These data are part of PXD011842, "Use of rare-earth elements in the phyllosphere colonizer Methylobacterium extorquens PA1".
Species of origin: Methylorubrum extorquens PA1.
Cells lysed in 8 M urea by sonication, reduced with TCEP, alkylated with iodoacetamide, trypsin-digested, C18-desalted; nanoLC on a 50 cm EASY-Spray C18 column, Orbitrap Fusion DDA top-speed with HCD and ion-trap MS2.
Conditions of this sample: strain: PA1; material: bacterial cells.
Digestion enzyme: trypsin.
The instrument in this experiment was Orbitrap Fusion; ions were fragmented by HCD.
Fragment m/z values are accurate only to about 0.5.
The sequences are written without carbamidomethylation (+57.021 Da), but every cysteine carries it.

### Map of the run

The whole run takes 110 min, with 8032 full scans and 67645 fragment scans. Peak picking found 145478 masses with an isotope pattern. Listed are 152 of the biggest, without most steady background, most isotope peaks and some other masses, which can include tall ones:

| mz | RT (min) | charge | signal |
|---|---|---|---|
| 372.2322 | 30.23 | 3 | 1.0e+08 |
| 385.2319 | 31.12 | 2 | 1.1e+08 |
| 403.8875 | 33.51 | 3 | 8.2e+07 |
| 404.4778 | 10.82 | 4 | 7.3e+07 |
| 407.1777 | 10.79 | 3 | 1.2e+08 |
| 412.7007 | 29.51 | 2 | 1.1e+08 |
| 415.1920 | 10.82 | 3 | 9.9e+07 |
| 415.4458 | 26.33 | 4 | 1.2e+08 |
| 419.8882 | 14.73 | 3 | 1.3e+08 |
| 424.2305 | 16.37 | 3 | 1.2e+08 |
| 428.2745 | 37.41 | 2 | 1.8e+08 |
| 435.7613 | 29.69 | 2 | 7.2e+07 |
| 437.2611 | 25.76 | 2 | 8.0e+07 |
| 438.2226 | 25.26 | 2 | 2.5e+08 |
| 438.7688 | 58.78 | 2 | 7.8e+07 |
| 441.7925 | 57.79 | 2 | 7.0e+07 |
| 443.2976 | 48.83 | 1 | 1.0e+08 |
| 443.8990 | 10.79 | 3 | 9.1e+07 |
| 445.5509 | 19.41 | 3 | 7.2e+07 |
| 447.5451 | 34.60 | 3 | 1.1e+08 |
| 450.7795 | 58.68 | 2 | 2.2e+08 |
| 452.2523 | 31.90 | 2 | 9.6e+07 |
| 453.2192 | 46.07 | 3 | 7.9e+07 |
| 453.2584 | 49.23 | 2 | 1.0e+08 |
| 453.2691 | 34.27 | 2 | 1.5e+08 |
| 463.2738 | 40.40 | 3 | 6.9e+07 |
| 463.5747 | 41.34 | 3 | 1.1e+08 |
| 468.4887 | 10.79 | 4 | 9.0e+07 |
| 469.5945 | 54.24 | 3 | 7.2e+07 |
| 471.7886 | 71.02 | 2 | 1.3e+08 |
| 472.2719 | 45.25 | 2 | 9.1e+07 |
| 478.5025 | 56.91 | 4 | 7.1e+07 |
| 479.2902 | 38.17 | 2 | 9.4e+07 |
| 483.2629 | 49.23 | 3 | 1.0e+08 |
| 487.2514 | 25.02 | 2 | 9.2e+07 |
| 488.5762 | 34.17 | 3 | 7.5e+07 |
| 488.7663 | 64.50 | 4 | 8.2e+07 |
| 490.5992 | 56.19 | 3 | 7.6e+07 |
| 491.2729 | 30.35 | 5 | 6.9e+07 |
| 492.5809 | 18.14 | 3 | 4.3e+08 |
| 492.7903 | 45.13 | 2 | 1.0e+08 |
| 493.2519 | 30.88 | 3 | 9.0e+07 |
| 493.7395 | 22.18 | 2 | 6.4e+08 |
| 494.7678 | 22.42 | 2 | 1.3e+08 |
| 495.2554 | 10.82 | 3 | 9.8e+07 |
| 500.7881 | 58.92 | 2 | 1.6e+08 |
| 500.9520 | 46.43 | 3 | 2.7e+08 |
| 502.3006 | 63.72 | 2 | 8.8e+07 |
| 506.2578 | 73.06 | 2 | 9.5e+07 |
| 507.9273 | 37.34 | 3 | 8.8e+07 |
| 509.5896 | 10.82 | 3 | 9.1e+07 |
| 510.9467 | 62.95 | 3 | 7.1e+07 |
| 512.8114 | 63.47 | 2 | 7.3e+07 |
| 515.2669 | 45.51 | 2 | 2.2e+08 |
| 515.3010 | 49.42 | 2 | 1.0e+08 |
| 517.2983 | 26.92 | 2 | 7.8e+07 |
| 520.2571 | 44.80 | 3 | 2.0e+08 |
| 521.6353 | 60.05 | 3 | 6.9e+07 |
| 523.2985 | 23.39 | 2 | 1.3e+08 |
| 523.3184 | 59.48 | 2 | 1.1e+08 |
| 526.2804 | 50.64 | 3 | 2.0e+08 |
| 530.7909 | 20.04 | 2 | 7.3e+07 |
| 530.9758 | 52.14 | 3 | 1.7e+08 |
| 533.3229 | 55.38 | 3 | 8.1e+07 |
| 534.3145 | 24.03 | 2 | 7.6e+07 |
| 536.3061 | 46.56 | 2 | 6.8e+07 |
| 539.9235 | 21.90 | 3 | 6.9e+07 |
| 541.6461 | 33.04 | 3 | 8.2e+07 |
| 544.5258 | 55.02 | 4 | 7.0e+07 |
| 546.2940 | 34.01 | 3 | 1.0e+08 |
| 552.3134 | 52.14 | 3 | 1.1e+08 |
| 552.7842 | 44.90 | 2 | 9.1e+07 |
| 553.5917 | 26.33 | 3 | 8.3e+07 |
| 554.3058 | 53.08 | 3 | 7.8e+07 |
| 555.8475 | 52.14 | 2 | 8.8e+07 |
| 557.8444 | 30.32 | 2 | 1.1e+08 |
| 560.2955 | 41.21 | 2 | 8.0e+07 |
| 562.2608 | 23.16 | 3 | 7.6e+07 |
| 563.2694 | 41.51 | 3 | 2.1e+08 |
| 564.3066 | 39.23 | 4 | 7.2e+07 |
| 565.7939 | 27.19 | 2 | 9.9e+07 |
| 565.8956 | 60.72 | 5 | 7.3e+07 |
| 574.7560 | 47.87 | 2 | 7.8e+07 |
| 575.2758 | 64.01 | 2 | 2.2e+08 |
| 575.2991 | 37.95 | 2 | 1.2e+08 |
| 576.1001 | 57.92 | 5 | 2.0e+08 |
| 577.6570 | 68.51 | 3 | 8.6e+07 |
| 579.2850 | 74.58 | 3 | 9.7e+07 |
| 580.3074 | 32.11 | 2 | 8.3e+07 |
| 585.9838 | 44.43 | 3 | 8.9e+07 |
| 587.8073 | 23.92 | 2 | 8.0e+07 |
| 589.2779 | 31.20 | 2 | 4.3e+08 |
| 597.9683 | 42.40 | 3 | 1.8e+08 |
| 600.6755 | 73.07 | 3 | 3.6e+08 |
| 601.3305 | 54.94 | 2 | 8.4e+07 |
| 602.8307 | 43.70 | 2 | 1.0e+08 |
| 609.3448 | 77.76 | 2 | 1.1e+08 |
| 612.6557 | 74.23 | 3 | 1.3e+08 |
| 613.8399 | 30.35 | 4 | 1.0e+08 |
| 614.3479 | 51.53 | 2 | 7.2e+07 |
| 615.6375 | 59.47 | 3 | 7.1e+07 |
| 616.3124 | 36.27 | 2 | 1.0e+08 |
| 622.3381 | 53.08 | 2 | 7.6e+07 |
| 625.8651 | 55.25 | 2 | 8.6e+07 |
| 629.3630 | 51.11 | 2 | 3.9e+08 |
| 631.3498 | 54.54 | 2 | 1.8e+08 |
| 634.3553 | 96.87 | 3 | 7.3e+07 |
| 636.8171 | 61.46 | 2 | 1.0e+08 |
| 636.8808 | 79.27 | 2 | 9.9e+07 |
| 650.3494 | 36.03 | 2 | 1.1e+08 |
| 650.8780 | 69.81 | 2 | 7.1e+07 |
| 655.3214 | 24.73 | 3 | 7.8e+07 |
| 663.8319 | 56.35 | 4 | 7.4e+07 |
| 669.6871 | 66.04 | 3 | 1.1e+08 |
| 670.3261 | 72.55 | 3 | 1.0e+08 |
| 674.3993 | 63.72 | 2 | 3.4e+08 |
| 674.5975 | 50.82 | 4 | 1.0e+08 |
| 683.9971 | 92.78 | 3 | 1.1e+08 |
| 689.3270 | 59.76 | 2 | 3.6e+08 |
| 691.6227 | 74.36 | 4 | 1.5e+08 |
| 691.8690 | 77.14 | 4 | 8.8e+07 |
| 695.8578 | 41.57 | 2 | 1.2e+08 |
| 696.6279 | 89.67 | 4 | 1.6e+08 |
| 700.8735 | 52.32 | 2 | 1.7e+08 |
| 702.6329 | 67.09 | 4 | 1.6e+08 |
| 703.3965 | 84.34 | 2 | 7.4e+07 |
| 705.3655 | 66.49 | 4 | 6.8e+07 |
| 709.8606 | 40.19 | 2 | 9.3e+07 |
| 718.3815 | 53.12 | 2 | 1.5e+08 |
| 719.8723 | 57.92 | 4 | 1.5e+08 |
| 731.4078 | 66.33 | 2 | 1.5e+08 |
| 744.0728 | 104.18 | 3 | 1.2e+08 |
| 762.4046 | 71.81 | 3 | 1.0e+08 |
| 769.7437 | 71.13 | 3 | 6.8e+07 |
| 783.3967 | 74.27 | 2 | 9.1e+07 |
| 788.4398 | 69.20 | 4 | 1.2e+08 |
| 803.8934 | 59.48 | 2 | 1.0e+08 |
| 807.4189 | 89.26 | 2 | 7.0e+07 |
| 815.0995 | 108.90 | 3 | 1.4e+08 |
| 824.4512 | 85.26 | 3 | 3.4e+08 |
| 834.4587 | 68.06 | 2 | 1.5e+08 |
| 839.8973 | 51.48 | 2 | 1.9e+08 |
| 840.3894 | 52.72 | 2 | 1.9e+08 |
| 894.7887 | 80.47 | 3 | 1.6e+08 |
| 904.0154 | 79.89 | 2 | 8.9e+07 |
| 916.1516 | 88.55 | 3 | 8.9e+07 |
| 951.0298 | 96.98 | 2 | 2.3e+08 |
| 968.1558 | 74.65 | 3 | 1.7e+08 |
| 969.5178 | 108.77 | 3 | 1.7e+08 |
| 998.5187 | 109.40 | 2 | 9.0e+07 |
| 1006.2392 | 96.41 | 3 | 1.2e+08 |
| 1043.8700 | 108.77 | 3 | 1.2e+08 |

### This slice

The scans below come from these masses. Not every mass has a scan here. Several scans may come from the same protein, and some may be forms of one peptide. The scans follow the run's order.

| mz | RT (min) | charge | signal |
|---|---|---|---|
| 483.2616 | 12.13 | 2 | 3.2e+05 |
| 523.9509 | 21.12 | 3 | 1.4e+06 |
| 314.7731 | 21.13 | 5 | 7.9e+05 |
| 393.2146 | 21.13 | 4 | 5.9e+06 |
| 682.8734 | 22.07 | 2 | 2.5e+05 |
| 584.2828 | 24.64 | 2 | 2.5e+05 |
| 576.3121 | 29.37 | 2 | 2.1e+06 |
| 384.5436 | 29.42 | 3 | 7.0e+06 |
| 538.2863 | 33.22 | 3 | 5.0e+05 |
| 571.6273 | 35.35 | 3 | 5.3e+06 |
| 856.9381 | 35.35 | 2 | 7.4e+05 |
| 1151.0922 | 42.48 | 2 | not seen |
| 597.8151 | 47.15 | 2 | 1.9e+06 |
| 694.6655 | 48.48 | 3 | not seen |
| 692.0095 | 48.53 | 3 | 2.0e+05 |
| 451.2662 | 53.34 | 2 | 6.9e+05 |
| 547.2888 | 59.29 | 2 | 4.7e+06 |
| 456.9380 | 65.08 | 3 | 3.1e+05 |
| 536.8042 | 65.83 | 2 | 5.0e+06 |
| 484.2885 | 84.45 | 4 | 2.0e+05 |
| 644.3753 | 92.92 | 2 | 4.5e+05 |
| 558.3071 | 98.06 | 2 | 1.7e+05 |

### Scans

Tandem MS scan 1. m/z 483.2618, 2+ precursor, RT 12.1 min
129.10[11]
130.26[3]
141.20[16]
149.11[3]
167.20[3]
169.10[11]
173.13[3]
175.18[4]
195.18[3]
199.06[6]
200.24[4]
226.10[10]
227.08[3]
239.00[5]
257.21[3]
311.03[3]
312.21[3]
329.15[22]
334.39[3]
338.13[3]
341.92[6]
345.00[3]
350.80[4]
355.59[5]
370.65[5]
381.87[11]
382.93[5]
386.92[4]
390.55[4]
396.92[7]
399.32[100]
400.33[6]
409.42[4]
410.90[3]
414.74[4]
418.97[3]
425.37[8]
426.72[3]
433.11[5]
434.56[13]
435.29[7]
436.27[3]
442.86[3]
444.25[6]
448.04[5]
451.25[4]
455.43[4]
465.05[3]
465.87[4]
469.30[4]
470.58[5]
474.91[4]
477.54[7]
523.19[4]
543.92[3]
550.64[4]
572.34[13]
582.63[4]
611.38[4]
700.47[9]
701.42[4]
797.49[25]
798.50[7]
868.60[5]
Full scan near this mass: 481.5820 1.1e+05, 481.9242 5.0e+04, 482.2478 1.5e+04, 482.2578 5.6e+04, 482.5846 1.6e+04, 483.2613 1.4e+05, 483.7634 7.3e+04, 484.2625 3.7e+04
Possible sequences:
1. PAPQKDGPR | firm
Assigned peaks: 141.20 -> a(2); 169.10 -> b(2); 175.18 -> y(1); 312.21 -> y(3)-17; 329.15 -> y(3); 399.32 -> y(7)^2; 444.25 -> y(4); 572.34 -> y(5); 700.47 -> y(6); 701.42 -> y(6) iso1; 797.49 -> y(7); 798.50 -> y(7) iso1

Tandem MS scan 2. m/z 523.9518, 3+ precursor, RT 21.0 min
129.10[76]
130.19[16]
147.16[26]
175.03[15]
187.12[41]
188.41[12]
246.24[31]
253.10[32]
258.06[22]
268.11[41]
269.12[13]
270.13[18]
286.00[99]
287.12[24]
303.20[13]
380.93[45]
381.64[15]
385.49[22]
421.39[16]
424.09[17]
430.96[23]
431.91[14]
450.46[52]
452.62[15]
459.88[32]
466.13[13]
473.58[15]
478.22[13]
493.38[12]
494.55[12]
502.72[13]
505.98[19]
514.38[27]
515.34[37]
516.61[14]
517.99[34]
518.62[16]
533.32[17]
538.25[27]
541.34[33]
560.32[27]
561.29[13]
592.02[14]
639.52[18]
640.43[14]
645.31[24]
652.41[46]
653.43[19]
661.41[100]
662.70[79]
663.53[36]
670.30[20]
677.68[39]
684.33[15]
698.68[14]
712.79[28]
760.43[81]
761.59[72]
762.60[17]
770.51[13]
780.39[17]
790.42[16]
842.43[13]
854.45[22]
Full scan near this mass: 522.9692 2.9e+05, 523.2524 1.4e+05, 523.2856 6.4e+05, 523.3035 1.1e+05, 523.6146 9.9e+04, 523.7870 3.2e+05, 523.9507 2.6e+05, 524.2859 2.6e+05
Possible sequences:
1. LRPGIDKHDYEVK | firm
Assigned peaks: 129.10 -> y(1)-18; 147.16 -> y(1); 246.24 -> y(2); 270.13 -> b(2); 459.88 -> y(7)^2; 538.25 -> y(4); 652.41 -> b(6); 662.70 -> b(11)^2; 712.79 -> b(12)^2; 780.39 -> b(7); 790.42 -> y(6)

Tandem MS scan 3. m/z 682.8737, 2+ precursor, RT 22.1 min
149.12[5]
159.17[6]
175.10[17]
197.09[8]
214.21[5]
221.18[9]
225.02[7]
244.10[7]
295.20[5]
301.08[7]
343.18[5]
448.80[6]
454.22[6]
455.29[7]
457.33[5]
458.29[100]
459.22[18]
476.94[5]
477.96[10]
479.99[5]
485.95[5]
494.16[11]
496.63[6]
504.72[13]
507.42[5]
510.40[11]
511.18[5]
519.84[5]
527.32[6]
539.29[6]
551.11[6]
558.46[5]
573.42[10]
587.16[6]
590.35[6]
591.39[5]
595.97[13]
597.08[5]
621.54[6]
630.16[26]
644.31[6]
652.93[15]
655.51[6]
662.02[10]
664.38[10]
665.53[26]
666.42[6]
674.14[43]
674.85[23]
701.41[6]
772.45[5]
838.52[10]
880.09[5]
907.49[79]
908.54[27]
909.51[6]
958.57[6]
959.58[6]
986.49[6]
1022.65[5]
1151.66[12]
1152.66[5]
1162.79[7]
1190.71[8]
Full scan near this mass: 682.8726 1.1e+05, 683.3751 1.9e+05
Possible sequences:
1. GREIAHQDIGLR | firm
Assigned peaks: 175.10 -> y(1); 197.09 -> b(2)-17; 214.21 -> b(2); 343.18 -> b(3); 455.29 -> y(8)^2; 458.29 -> y(4); 459.22 -> y(4) iso1; 510.40 -> b(5)-17; 527.32 -> b(5); 573.42 -> y(5); 595.97 -> b(11)^2; 664.38 -> b(6); 674.14 -> parent-18^2; 701.41 -> y(6); 838.52 -> y(7); 907.49 -> b(8); 908.54 -> b(8) iso1; 1022.65 -> y(9); 1151.66 -> y(10); 1152.66 -> y(10) iso1; 1190.71 -> b(11)

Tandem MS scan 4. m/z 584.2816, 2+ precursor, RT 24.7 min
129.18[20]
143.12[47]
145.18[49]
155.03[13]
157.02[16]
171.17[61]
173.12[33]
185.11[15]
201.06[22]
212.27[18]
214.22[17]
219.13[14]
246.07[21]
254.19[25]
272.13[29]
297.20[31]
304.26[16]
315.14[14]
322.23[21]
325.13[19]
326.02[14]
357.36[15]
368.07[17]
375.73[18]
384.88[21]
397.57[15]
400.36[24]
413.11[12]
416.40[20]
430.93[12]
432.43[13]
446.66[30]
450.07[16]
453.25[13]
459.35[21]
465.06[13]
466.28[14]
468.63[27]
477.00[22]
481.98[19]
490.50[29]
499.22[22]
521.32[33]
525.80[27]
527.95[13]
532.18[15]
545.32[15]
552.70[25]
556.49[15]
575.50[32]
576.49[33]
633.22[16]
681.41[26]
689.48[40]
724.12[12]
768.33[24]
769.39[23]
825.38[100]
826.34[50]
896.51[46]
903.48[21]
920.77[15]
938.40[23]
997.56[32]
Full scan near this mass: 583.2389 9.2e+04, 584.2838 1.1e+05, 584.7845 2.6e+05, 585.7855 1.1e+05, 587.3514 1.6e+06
Possible sequences:
1. VATAGSCFAQR | firm
Assigned peaks: 143.12 -> a(2); 171.17 -> b(2); 254.19 -> b(3)-18; 272.13 -> b(3); 325.13 -> b(4)-18; 384.88 -> y(6)^2; 400.36 -> b(5); 521.32 -> y(4); 575.50 -> parent-18^2; 681.41 -> y(5); 768.33 -> y(6); 825.38 -> y(7); 826.34 -> y(7) iso1; 896.51 -> y(8); 997.56 -> y(9)

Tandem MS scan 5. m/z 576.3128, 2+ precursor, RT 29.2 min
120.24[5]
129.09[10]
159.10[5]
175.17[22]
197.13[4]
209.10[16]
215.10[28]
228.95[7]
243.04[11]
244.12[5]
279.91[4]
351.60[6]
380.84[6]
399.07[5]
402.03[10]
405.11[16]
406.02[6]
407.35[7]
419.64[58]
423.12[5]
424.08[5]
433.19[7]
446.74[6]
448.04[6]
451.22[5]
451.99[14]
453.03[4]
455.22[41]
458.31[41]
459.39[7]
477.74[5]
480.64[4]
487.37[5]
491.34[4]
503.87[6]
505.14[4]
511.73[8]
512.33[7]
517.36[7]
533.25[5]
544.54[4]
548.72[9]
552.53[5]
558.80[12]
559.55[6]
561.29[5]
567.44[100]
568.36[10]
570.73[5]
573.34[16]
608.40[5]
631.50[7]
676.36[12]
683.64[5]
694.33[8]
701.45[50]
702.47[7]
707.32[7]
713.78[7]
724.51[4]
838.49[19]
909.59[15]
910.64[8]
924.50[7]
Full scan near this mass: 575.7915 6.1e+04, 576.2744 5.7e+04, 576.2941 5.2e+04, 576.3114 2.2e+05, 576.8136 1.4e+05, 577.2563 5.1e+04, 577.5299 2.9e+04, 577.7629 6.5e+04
Relative to scan 3, this peptide measures about 213.12 Da lighter. Recurring here: scan 3's y(1), y(4), y(5), y(6), y(7) and y(8)^2. Shifted by that mass: scan 3's b(6) to 451.22 (b(4) here), b(8) to 694.33 (b(6) here).
Possible sequences:
1. EIAHQDIGLR | firm
Assigned peaks: 175.17 -> y(1); 215.10 -> a(2); 243.04 -> b(2); 419.64 -> y(7)^2; 433.19 -> b(4)-18; 451.22 -> b(4); 455.22 -> y(8)^2; 458.31 -> y(4); 459.39 -> y(4) iso1; 561.29 -> b(5)-18; 567.44 -> parent-18^2; 573.34 -> y(5); 676.36 -> b(6)-18; 694.33 -> b(6); 701.45 -> y(6); 702.47 -> y(6) iso1; 838.49 -> y(7); 909.59 -> y(8); 910.64 -> y(8) iso1

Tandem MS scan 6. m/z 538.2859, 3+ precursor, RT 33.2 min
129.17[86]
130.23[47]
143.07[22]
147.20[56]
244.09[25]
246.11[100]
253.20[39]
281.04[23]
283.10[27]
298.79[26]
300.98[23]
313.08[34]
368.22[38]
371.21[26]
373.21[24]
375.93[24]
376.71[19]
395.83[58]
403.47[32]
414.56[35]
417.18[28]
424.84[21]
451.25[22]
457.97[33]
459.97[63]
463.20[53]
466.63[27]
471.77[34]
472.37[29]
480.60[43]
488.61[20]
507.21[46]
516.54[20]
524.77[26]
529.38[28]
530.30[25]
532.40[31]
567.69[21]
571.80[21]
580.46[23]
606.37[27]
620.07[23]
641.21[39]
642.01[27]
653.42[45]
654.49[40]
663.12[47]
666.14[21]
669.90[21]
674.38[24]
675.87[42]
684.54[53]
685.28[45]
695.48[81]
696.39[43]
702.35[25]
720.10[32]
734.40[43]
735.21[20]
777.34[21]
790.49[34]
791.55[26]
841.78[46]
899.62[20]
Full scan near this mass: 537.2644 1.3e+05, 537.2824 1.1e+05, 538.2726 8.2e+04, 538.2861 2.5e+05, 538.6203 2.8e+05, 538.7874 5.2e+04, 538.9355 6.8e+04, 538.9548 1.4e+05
Relative to scan 2, the neutral mass is about 43.00 Da heavier. Shared peaks include that scan's y(1), y(2), y(6) and y(7)^2. Shifted by that mass, divided by the ion's charge: scan 2's b(6) to 695.48, b(11)^2 to 684.54.
Possible sequences:
1. (+43.01)-LRPGIDKHDYEVK | fair
Assigned peaks: 129.17 -> a(1) or y(1)-18; 147.20 -> y(1); 246.11 -> y(2); 395.83 -> y(6)^2; 459.97 -> y(7)^2; 529.38 -> b(9)-18^2; 532.40 -> parent-18^3; 580.46 -> b(5); 620.07 -> b(10)^2; 653.42 -> y(5); 684.54 -> b(11)^2; 695.48 -> b(6); 696.39 -> b(6) iso1; 790.49 -> y(6)

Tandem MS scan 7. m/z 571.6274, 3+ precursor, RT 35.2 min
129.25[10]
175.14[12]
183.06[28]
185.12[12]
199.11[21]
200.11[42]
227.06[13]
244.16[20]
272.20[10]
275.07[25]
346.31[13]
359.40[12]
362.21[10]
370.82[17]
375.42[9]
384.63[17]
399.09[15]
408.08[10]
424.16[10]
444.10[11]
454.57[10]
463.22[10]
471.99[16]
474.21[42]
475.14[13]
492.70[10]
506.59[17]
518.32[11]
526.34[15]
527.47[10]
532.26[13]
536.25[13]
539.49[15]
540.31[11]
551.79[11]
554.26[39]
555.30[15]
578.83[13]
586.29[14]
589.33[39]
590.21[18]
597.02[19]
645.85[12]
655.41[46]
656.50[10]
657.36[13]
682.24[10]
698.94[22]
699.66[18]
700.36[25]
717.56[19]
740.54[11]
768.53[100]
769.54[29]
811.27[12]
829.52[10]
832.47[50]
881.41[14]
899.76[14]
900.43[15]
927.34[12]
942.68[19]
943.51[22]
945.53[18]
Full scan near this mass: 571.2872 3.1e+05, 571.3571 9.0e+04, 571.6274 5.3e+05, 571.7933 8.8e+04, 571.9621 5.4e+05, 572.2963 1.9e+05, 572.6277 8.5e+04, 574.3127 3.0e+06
Possible sequences:
1. GVRDVQLIDQDGQNR | firm
Assigned peaks: 175.14 -> y(1); 272.20 -> y(2)-17; 359.40 -> y(6)^2; 474.21 -> y(4); 475.14 -> y(4) iso1; 589.33 -> y(5); 590.21 -> y(5) iso1; 655.41 -> b(6); 656.50 -> b(6) iso1; 700.36 -> y(6)-17; 768.53 -> b(7); 769.54 -> b(7) iso1; 832.47 -> y(7); 945.53 -> y(8)

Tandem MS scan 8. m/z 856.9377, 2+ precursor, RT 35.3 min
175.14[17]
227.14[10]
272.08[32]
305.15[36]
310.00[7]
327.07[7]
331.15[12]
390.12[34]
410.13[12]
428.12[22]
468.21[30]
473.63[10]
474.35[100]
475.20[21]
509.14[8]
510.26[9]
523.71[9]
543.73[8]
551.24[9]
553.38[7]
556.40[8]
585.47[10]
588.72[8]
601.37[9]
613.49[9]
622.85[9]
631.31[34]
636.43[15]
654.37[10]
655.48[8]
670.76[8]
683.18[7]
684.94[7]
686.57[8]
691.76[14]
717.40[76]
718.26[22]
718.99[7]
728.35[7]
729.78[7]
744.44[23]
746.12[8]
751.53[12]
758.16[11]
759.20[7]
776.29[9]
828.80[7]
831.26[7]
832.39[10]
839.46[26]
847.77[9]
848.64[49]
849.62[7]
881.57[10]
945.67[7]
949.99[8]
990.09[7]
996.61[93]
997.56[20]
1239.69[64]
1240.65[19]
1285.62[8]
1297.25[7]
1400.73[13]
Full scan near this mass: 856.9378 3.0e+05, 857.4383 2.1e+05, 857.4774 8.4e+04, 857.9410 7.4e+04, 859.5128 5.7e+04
Same neutral mass as scan 7, at another charge and at about the same time. Recurring here: that scan's y(1), y(4), y(7) and y(8).
Possible sequences:
1. GVRDVQLIDQDGQNR | firm
Assigned peaks: 175.14 -> y(1); 410.13 -> b(4)-18; 474.35 -> y(4); 475.20 -> y(4) iso1; 510.26 -> b(5)-17; 717.40 -> y(6); 718.26 -> y(6) iso1; 751.53 -> b(7)-17; 832.39 -> y(7); 881.57 -> b(8); 945.67 -> y(8); 996.61 -> b(9); 997.56 -> b(9) iso1; 1239.69 -> b(11); 1240.65 -> b(11) iso1; 1285.62 -> y(11); 1400.73 -> y(12)

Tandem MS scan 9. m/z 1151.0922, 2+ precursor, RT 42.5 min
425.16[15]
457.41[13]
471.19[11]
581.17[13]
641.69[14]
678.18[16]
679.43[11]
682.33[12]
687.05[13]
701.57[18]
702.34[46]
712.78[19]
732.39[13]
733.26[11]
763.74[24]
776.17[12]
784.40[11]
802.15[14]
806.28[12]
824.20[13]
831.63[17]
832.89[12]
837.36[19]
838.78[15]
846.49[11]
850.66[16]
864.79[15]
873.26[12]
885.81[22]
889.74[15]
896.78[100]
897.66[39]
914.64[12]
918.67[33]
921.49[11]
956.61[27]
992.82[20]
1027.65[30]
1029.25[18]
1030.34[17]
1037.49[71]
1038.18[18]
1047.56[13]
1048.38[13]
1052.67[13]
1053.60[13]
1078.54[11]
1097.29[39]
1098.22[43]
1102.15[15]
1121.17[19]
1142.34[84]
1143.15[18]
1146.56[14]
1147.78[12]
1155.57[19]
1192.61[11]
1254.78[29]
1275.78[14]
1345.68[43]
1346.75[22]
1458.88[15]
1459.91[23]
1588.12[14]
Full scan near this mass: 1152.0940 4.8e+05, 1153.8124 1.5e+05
Possible sequences:
1. VKQETQEIAKVESEPMLEGR | firm
Assigned peaks: 457.41 -> a(4) or y(4)-17; 702.34 -> y(6); 831.63 -> y(7); 918.67 -> y(8); 956.61 -> b(8); 1027.65 -> b(9); 1037.49 -> y(18)^2; 1047.56 -> y(9); 1142.34 -> parent-18^2; 1146.56 -> y(10); 1155.57 -> b(10); 1254.78 -> b(11); 1345.68 -> y(12); 1346.75 -> y(12) iso1; 1458.88 -> y(13); 1588.12 -> y(14)

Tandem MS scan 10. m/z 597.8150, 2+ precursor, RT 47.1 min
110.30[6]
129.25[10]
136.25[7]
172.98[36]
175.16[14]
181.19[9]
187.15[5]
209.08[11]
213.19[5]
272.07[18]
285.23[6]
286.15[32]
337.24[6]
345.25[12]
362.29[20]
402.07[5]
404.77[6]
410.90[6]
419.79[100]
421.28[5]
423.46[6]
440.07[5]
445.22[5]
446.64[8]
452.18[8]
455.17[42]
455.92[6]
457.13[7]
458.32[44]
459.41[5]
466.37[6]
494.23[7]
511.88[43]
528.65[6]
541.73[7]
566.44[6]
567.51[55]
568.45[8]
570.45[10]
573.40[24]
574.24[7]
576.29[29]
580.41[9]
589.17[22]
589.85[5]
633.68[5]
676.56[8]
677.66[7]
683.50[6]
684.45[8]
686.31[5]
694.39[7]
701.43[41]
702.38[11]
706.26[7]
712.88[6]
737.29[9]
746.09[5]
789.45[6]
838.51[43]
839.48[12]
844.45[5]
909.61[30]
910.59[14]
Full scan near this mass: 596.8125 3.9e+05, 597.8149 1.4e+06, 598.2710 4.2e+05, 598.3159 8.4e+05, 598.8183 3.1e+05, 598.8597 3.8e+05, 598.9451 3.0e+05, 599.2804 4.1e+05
Compared with scan 5, this peptide measures about 43.00 Da heavier. Recurring here: that scan's y(1), y(4), y(5), y(6), y(7), y(7)^2, y(8) and y(8)^2. Shifted by that mass: scan 5's b(2) to 286.15, b(4) to 494.23, b(6) to 737.29.
Possible sequences:
1. (+43.01)-EIAHQDIGLR | good
Assigned peaks: 172.98 -> b(1); 175.16 -> y(1); 286.15 -> b(2); 345.25 -> y(3); 419.79 -> y(7)^2; 455.17 -> y(8)^2; 458.32 -> y(4); 459.41 -> y(4) iso1; 466.37 -> a(4); 494.23 -> b(4); 511.88 -> y(9)^2; 573.40 -> y(5); 574.24 -> y(5) iso1; 589.17 -> parent-18^2; 683.50 -> y(6)-18; 684.45 -> y(6)-17; 701.43 -> y(6); 702.38 -> y(6) iso1; 737.29 -> b(6); 838.51 -> y(7); 839.48 -> y(7) iso1; 909.61 -> y(8); 910.59 -> y(8) iso1

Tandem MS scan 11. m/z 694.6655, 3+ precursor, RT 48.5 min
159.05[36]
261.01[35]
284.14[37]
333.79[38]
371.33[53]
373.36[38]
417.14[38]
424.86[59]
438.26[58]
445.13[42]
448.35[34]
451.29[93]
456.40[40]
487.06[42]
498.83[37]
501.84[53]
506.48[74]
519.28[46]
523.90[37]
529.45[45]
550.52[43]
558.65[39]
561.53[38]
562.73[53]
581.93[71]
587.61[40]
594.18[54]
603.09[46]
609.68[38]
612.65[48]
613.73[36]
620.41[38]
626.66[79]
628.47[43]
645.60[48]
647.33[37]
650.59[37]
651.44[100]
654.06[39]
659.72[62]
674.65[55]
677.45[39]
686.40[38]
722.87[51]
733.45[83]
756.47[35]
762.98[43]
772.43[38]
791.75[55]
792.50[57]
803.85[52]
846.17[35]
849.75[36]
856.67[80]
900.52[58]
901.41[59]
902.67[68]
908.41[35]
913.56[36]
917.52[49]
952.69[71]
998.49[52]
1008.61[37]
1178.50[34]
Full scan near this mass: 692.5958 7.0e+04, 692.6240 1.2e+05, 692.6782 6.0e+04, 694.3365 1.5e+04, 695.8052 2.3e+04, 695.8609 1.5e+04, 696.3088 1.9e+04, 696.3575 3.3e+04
Possible sequences: no confident match

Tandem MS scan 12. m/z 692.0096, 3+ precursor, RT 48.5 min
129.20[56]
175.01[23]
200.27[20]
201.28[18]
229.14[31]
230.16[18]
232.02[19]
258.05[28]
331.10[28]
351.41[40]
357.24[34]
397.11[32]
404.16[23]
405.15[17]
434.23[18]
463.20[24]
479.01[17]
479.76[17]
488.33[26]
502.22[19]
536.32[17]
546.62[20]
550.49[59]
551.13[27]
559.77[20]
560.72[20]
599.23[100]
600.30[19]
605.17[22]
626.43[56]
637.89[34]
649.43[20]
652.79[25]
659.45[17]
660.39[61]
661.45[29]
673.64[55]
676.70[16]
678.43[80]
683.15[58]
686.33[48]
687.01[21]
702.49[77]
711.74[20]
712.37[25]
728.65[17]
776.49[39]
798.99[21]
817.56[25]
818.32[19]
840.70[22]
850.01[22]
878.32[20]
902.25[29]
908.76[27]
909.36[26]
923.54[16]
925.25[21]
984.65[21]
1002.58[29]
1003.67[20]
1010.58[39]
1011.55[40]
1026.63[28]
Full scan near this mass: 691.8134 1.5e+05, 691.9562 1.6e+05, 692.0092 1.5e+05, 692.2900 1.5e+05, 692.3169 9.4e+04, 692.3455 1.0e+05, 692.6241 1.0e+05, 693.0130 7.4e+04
Possible sequences:
1. QETQEIAKVESEPMLEGR | good
Assigned peaks: 175.01 -> y(1); 232.02 -> y(2); 258.05 -> b(2); 331.10 -> a(3); 599.23 -> b(5)-17; 600.30 -> b(5)-17 iso1; 605.17 -> y(5); 637.89 -> y(11)^2; 649.43 -> y(17)^3; 673.64 -> y(12)^2; 686.33 -> parent-18^3; 687.01 -> b(12)^2; 702.49 -> y(6); 712.37 -> b(6)-17; 909.36 -> y(16)^2

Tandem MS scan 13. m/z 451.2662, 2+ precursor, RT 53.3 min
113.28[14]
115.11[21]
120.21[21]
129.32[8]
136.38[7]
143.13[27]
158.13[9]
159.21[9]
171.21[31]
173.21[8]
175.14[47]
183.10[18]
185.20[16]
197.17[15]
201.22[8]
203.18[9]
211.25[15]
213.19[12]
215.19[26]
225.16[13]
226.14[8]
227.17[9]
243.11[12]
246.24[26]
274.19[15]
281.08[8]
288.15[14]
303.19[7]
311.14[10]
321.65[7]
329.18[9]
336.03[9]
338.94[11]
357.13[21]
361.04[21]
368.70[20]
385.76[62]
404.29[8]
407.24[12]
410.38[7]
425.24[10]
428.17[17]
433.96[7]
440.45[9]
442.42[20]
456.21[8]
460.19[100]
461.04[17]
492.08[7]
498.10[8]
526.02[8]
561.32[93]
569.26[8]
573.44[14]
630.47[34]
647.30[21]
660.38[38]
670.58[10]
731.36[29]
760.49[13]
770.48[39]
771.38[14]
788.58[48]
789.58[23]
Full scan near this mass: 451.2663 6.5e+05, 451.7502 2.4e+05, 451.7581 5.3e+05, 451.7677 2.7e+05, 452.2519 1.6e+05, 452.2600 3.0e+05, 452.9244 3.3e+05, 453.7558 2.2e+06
Possible sequences:
1. IGTGLVWR | firm
Assigned peaks: 143.13 -> a(2); 158.13 -> y(1)-17; 171.21 -> b(2); 175.14 -> y(1); 311.14 -> b(4)-18; 329.18 -> b(4); 460.19 -> y(3); 461.04 -> y(3) iso1; 573.44 -> y(4); 630.47 -> y(5); 731.36 -> y(6); 788.58 -> y(7); 789.58 -> y(7) iso1

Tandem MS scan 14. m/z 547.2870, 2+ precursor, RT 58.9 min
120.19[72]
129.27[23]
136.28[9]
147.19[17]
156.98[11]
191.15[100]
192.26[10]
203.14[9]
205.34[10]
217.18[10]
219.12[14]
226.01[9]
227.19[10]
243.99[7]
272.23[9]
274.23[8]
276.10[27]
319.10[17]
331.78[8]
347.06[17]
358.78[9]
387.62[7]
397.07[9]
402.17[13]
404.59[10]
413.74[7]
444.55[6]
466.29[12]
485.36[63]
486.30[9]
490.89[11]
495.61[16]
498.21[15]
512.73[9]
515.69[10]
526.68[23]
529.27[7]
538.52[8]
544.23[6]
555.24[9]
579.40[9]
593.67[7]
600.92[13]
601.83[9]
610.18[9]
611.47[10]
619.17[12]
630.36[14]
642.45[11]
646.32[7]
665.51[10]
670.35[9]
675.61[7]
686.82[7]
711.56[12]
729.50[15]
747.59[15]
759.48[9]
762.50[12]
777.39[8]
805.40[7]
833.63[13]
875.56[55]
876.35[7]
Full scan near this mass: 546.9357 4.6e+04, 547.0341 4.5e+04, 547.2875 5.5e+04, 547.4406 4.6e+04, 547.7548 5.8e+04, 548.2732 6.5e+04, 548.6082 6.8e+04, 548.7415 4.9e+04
Possible sequences:
1. AFGAFDPQLK | fair
Assigned peaks: 120.19 -> F immonium; 147.19 -> y(1); 191.15 -> a(2); 219.12 -> b(2); 276.10 -> b(3); 485.36 -> y(4); 486.30 -> y(4) iso1; 538.52 -> parent-18^2; 747.59 -> y(6); 875.56 -> y(8)

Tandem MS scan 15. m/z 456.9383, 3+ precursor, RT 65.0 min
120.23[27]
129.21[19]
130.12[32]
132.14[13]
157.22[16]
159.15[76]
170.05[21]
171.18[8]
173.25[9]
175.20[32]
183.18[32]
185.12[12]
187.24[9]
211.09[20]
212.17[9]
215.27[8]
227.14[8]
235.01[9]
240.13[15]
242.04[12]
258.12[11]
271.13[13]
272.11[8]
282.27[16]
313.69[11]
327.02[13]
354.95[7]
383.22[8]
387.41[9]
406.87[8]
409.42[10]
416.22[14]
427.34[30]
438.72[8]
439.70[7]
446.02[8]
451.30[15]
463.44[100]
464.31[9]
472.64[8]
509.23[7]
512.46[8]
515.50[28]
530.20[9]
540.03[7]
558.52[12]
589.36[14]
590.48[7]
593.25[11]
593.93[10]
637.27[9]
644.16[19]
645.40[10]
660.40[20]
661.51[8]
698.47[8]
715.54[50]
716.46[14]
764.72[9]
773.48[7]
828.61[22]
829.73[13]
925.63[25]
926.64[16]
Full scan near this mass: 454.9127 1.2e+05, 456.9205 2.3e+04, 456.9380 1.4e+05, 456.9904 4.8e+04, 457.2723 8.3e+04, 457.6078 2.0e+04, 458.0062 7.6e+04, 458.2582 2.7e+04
Possible sequences:
1. WTGVPLAEVLKR | firm
Assigned peaks: 157.22 -> y(1)-18; 159.15 -> W immonium; 175.20 -> y(1); 416.22 -> y(3) or a(4); 451.30 -> parent-18^3; 463.44 -> y(8)^2; 515.50 -> y(4); 698.47 -> y(6)-17; 715.54 -> y(6); 716.46 -> y(6) iso1; 828.61 -> y(7); 829.73 -> y(7) iso1; 925.63 -> y(8); 926.64 -> y(8) iso1

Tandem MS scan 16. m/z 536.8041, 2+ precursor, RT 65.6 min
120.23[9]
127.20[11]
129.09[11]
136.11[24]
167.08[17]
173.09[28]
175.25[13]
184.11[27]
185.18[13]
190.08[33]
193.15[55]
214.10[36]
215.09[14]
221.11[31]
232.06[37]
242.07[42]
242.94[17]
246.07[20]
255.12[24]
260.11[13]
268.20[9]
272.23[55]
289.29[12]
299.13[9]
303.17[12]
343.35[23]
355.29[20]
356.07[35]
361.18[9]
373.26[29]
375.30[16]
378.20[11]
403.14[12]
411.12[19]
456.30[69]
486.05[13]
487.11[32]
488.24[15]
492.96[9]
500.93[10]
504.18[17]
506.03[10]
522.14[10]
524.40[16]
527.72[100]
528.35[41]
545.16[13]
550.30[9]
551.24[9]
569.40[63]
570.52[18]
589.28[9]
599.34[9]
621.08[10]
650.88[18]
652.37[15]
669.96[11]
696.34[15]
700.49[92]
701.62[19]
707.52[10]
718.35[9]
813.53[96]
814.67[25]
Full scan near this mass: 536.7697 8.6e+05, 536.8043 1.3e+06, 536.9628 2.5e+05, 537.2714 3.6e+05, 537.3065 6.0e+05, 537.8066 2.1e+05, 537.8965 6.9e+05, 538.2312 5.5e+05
Possible sequences:
1. QMIMILAPR | firm
Assigned peaks: 175.25 -> y(1); 232.06 -> a(2); 242.07 -> b(2)-18; 260.11 -> b(2); 272.23 -> y(2); 343.35 -> y(3); 355.29 -> b(3)-18; 373.26 -> b(3); 456.30 -> y(4); 504.18 -> b(4); 527.72 -> parent-18^2; 569.40 -> y(5); 570.52 -> y(5) iso1; 599.34 -> b(5)-18; 700.49 -> y(6); 701.62 -> y(6) iso1; 813.53 -> y(7); 814.67 -> y(7) iso1

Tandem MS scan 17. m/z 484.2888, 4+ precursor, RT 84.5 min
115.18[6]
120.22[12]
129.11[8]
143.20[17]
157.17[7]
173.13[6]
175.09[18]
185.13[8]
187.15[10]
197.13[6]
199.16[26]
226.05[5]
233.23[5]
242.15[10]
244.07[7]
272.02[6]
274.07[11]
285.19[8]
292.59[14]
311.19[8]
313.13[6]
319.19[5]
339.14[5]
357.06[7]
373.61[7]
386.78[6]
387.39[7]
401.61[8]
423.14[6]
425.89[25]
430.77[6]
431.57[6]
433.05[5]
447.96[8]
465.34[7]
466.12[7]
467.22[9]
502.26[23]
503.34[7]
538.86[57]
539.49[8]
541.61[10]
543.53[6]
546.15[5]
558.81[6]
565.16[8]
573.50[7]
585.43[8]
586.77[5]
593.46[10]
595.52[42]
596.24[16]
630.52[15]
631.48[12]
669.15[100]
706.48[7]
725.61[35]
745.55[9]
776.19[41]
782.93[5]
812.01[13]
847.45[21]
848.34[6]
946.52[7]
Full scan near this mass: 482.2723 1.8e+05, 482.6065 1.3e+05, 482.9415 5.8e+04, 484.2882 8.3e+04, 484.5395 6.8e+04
Possible sequences:
1. AGLAATLFLILHEGRPVR | firm
Assigned peaks: 120.22 -> F immonium; 129.11 -> b(2); 175.09 -> y(1); 242.15 -> b(3); 274.07 -> y(2); 285.19 -> a(4); 292.59 -> y(5)^2; 313.13 -> b(4); 425.89 -> y(7)^2; 467.22 -> b(6)-18; 538.86 -> y(9)^2; 541.61 -> y(14)^3; 565.16 -> y(15)^3; 595.52 -> y(10)^2; 669.15 -> y(11)^2; 725.61 -> y(12)^2; 745.55 -> b(8); 776.19 -> y(13)^2; 847.45 -> y(15)^2; 946.52 -> y(8)-17

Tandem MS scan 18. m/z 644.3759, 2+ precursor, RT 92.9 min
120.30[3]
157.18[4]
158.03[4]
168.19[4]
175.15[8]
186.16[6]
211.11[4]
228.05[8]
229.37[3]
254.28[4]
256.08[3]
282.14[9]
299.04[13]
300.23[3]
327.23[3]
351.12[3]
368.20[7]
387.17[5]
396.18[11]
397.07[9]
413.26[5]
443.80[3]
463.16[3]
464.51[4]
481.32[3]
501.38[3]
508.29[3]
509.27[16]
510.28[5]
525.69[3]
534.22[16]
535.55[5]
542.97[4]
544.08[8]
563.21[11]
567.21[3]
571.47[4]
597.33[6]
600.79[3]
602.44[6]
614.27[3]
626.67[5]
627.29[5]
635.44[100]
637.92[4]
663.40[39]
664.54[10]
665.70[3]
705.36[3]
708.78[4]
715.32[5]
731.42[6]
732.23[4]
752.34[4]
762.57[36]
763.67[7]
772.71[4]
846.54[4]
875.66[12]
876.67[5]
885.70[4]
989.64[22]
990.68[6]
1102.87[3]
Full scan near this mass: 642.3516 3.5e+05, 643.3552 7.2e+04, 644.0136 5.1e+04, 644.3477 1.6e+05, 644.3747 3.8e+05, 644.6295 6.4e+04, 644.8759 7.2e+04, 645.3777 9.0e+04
Possible sequences:
1. QGLNLVEFVLR | firm
Assigned peaks: 120.30 -> F immonium; 157.18 -> y(1)-18; 168.19 -> b(2)-18; 175.15 -> y(1); 186.16 -> b(2); 282.14 -> b(3)-17; 299.04 -> b(3); 387.17 -> y(3); 396.18 -> b(4)-17; 413.26 -> b(4); 508.29 -> b(5)-18; 509.27 -> b(5)-17; 510.28 -> b(5)-17 iso1; 534.22 -> y(4); 635.44 -> parent-18^2; 663.40 -> y(5); 664.54 -> y(5) iso1; 762.57 -> y(6); 763.67 -> y(6) iso1; 875.66 -> y(7); 876.67 -> y(7) iso1; 989.64 -> y(8); 990.68 -> y(8) iso1

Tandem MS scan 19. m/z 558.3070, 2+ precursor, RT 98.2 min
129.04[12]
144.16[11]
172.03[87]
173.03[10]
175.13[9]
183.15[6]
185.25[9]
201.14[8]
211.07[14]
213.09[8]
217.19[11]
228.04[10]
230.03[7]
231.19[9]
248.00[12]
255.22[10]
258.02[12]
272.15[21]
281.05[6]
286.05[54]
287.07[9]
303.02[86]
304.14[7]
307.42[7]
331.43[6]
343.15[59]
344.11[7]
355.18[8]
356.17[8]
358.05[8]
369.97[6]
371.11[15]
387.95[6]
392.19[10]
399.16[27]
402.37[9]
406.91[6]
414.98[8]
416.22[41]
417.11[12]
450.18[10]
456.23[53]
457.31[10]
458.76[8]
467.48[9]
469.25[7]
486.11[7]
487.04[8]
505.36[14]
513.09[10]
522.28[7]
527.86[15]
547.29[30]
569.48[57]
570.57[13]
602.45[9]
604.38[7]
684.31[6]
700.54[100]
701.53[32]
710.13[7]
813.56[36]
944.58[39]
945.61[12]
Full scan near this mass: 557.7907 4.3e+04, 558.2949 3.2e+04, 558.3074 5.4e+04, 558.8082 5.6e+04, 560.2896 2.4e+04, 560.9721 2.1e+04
Relative to scan 16, this peptide measures about 43.01 Da heavier. Shared peaks include scan 16's y(1), y(2), y(3), y(4), y(5), y(6) and y(7). Shifted by that mass: scan 16's b(2) to 303.02, b(3) to 416.22, b(4) to 547.29.
Possible sequences:
1. (+43.01)-QMIMILAPR | good
Assigned peaks: 144.16 -> a(1); 172.03 -> b(1); 175.13 -> y(1); 255.22 -> y(2)-17; 272.15 -> y(2); 286.05 -> b(2)-17; 303.02 -> b(2); 343.15 -> y(3); 399.16 -> b(3)-17; 416.22 -> b(3); 417.11 -> b(3) iso1; 456.23 -> y(4); 457.31 -> y(4) iso1; 547.29 -> b(4); 569.48 -> y(5); 570.57 -> y(5) iso1; 700.54 -> y(6); 701.53 -> y(6) iso1; 813.56 -> y(7); 944.58 -> y(8); 945.61 -> y(8) iso1

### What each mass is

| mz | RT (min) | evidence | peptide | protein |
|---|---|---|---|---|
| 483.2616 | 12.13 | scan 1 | PAPQKDGPR | infC |
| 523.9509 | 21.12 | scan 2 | LRPGIDKHDYEVK | infC |
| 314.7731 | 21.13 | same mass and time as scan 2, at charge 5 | LRPGIDKHDYEVK | infC |
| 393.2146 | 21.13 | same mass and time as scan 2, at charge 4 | LRPGIDKHDYEVK | infC |
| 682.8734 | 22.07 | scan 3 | GREIAHQDIGLR | infC |
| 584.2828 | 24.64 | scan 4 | VATAGSCFAQR | GSCFA domain-containing protein (A0AAX3WEL6) |
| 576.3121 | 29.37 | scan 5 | EIAHQDIGLR | infC |
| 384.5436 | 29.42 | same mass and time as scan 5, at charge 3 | EIAHQDIGLR | infC |
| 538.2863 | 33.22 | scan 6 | (+43.01)-LRPGIDKHDYEVK (uncertain) | infC, if the peptide is right |
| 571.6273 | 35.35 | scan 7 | GVRDVQLIDQDGQNR | infC |
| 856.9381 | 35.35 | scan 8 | GVRDVQLIDQDGQNR | infC |
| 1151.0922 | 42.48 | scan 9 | VKQETQEIAKVESEPMLEGR | infC |
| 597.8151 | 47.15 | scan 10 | (+43.01)-EIAHQDIGLR | infC |
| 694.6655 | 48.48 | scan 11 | no label | - |
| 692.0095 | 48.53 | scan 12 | QETQEIAKVESEPMLEGR | infC |
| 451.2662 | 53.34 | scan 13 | IGTGLVWR | Protein tyrosine phosphatase (A0A1S1P6E7) |
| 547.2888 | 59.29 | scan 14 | AFGAFDPQLK (uncertain) | GSCFA domain-containing protein (A0AAX3WEL6), if the peptide is right |
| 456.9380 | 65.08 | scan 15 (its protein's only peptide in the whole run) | WTGVPLAEVLKR | Molybdopterin-binding protein (A0AAX3WAF9) (rests on one peptide) |
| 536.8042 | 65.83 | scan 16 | QMIMILAPR | infC |
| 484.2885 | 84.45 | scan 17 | AGLAATLFLILHEGRPVR | Protein tyrosine phosphatase (A0A1S1P6E7) |
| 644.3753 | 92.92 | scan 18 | QGLNLVEFVLR | Protein tyrosine phosphatase (A0A1S1P6E7) |
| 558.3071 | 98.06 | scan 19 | (+43.01)-QMIMILAPR | infC |

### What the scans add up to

- Scans 1, 2, 3, 5, 7, 8, 9, 10, 12, 16 and 19: 8 peptides of Translation initiation factor IF-3 (infC, B7KV98, Methylorubrum extorquens). These scans cover residues 2-10, 17-31, 95-107, 129-140 and 145-173 of its 173 residues. Scan 6 may belong here too.
- Scans 13, 17 and 18: 3 peptides of Protein tyrosine phosphatase (BK022_13965, A0A1S1P6E7, Methylorubrum extorquens). These scans cover residues 57-64, 106-116 and 151-168 of its 241 residues.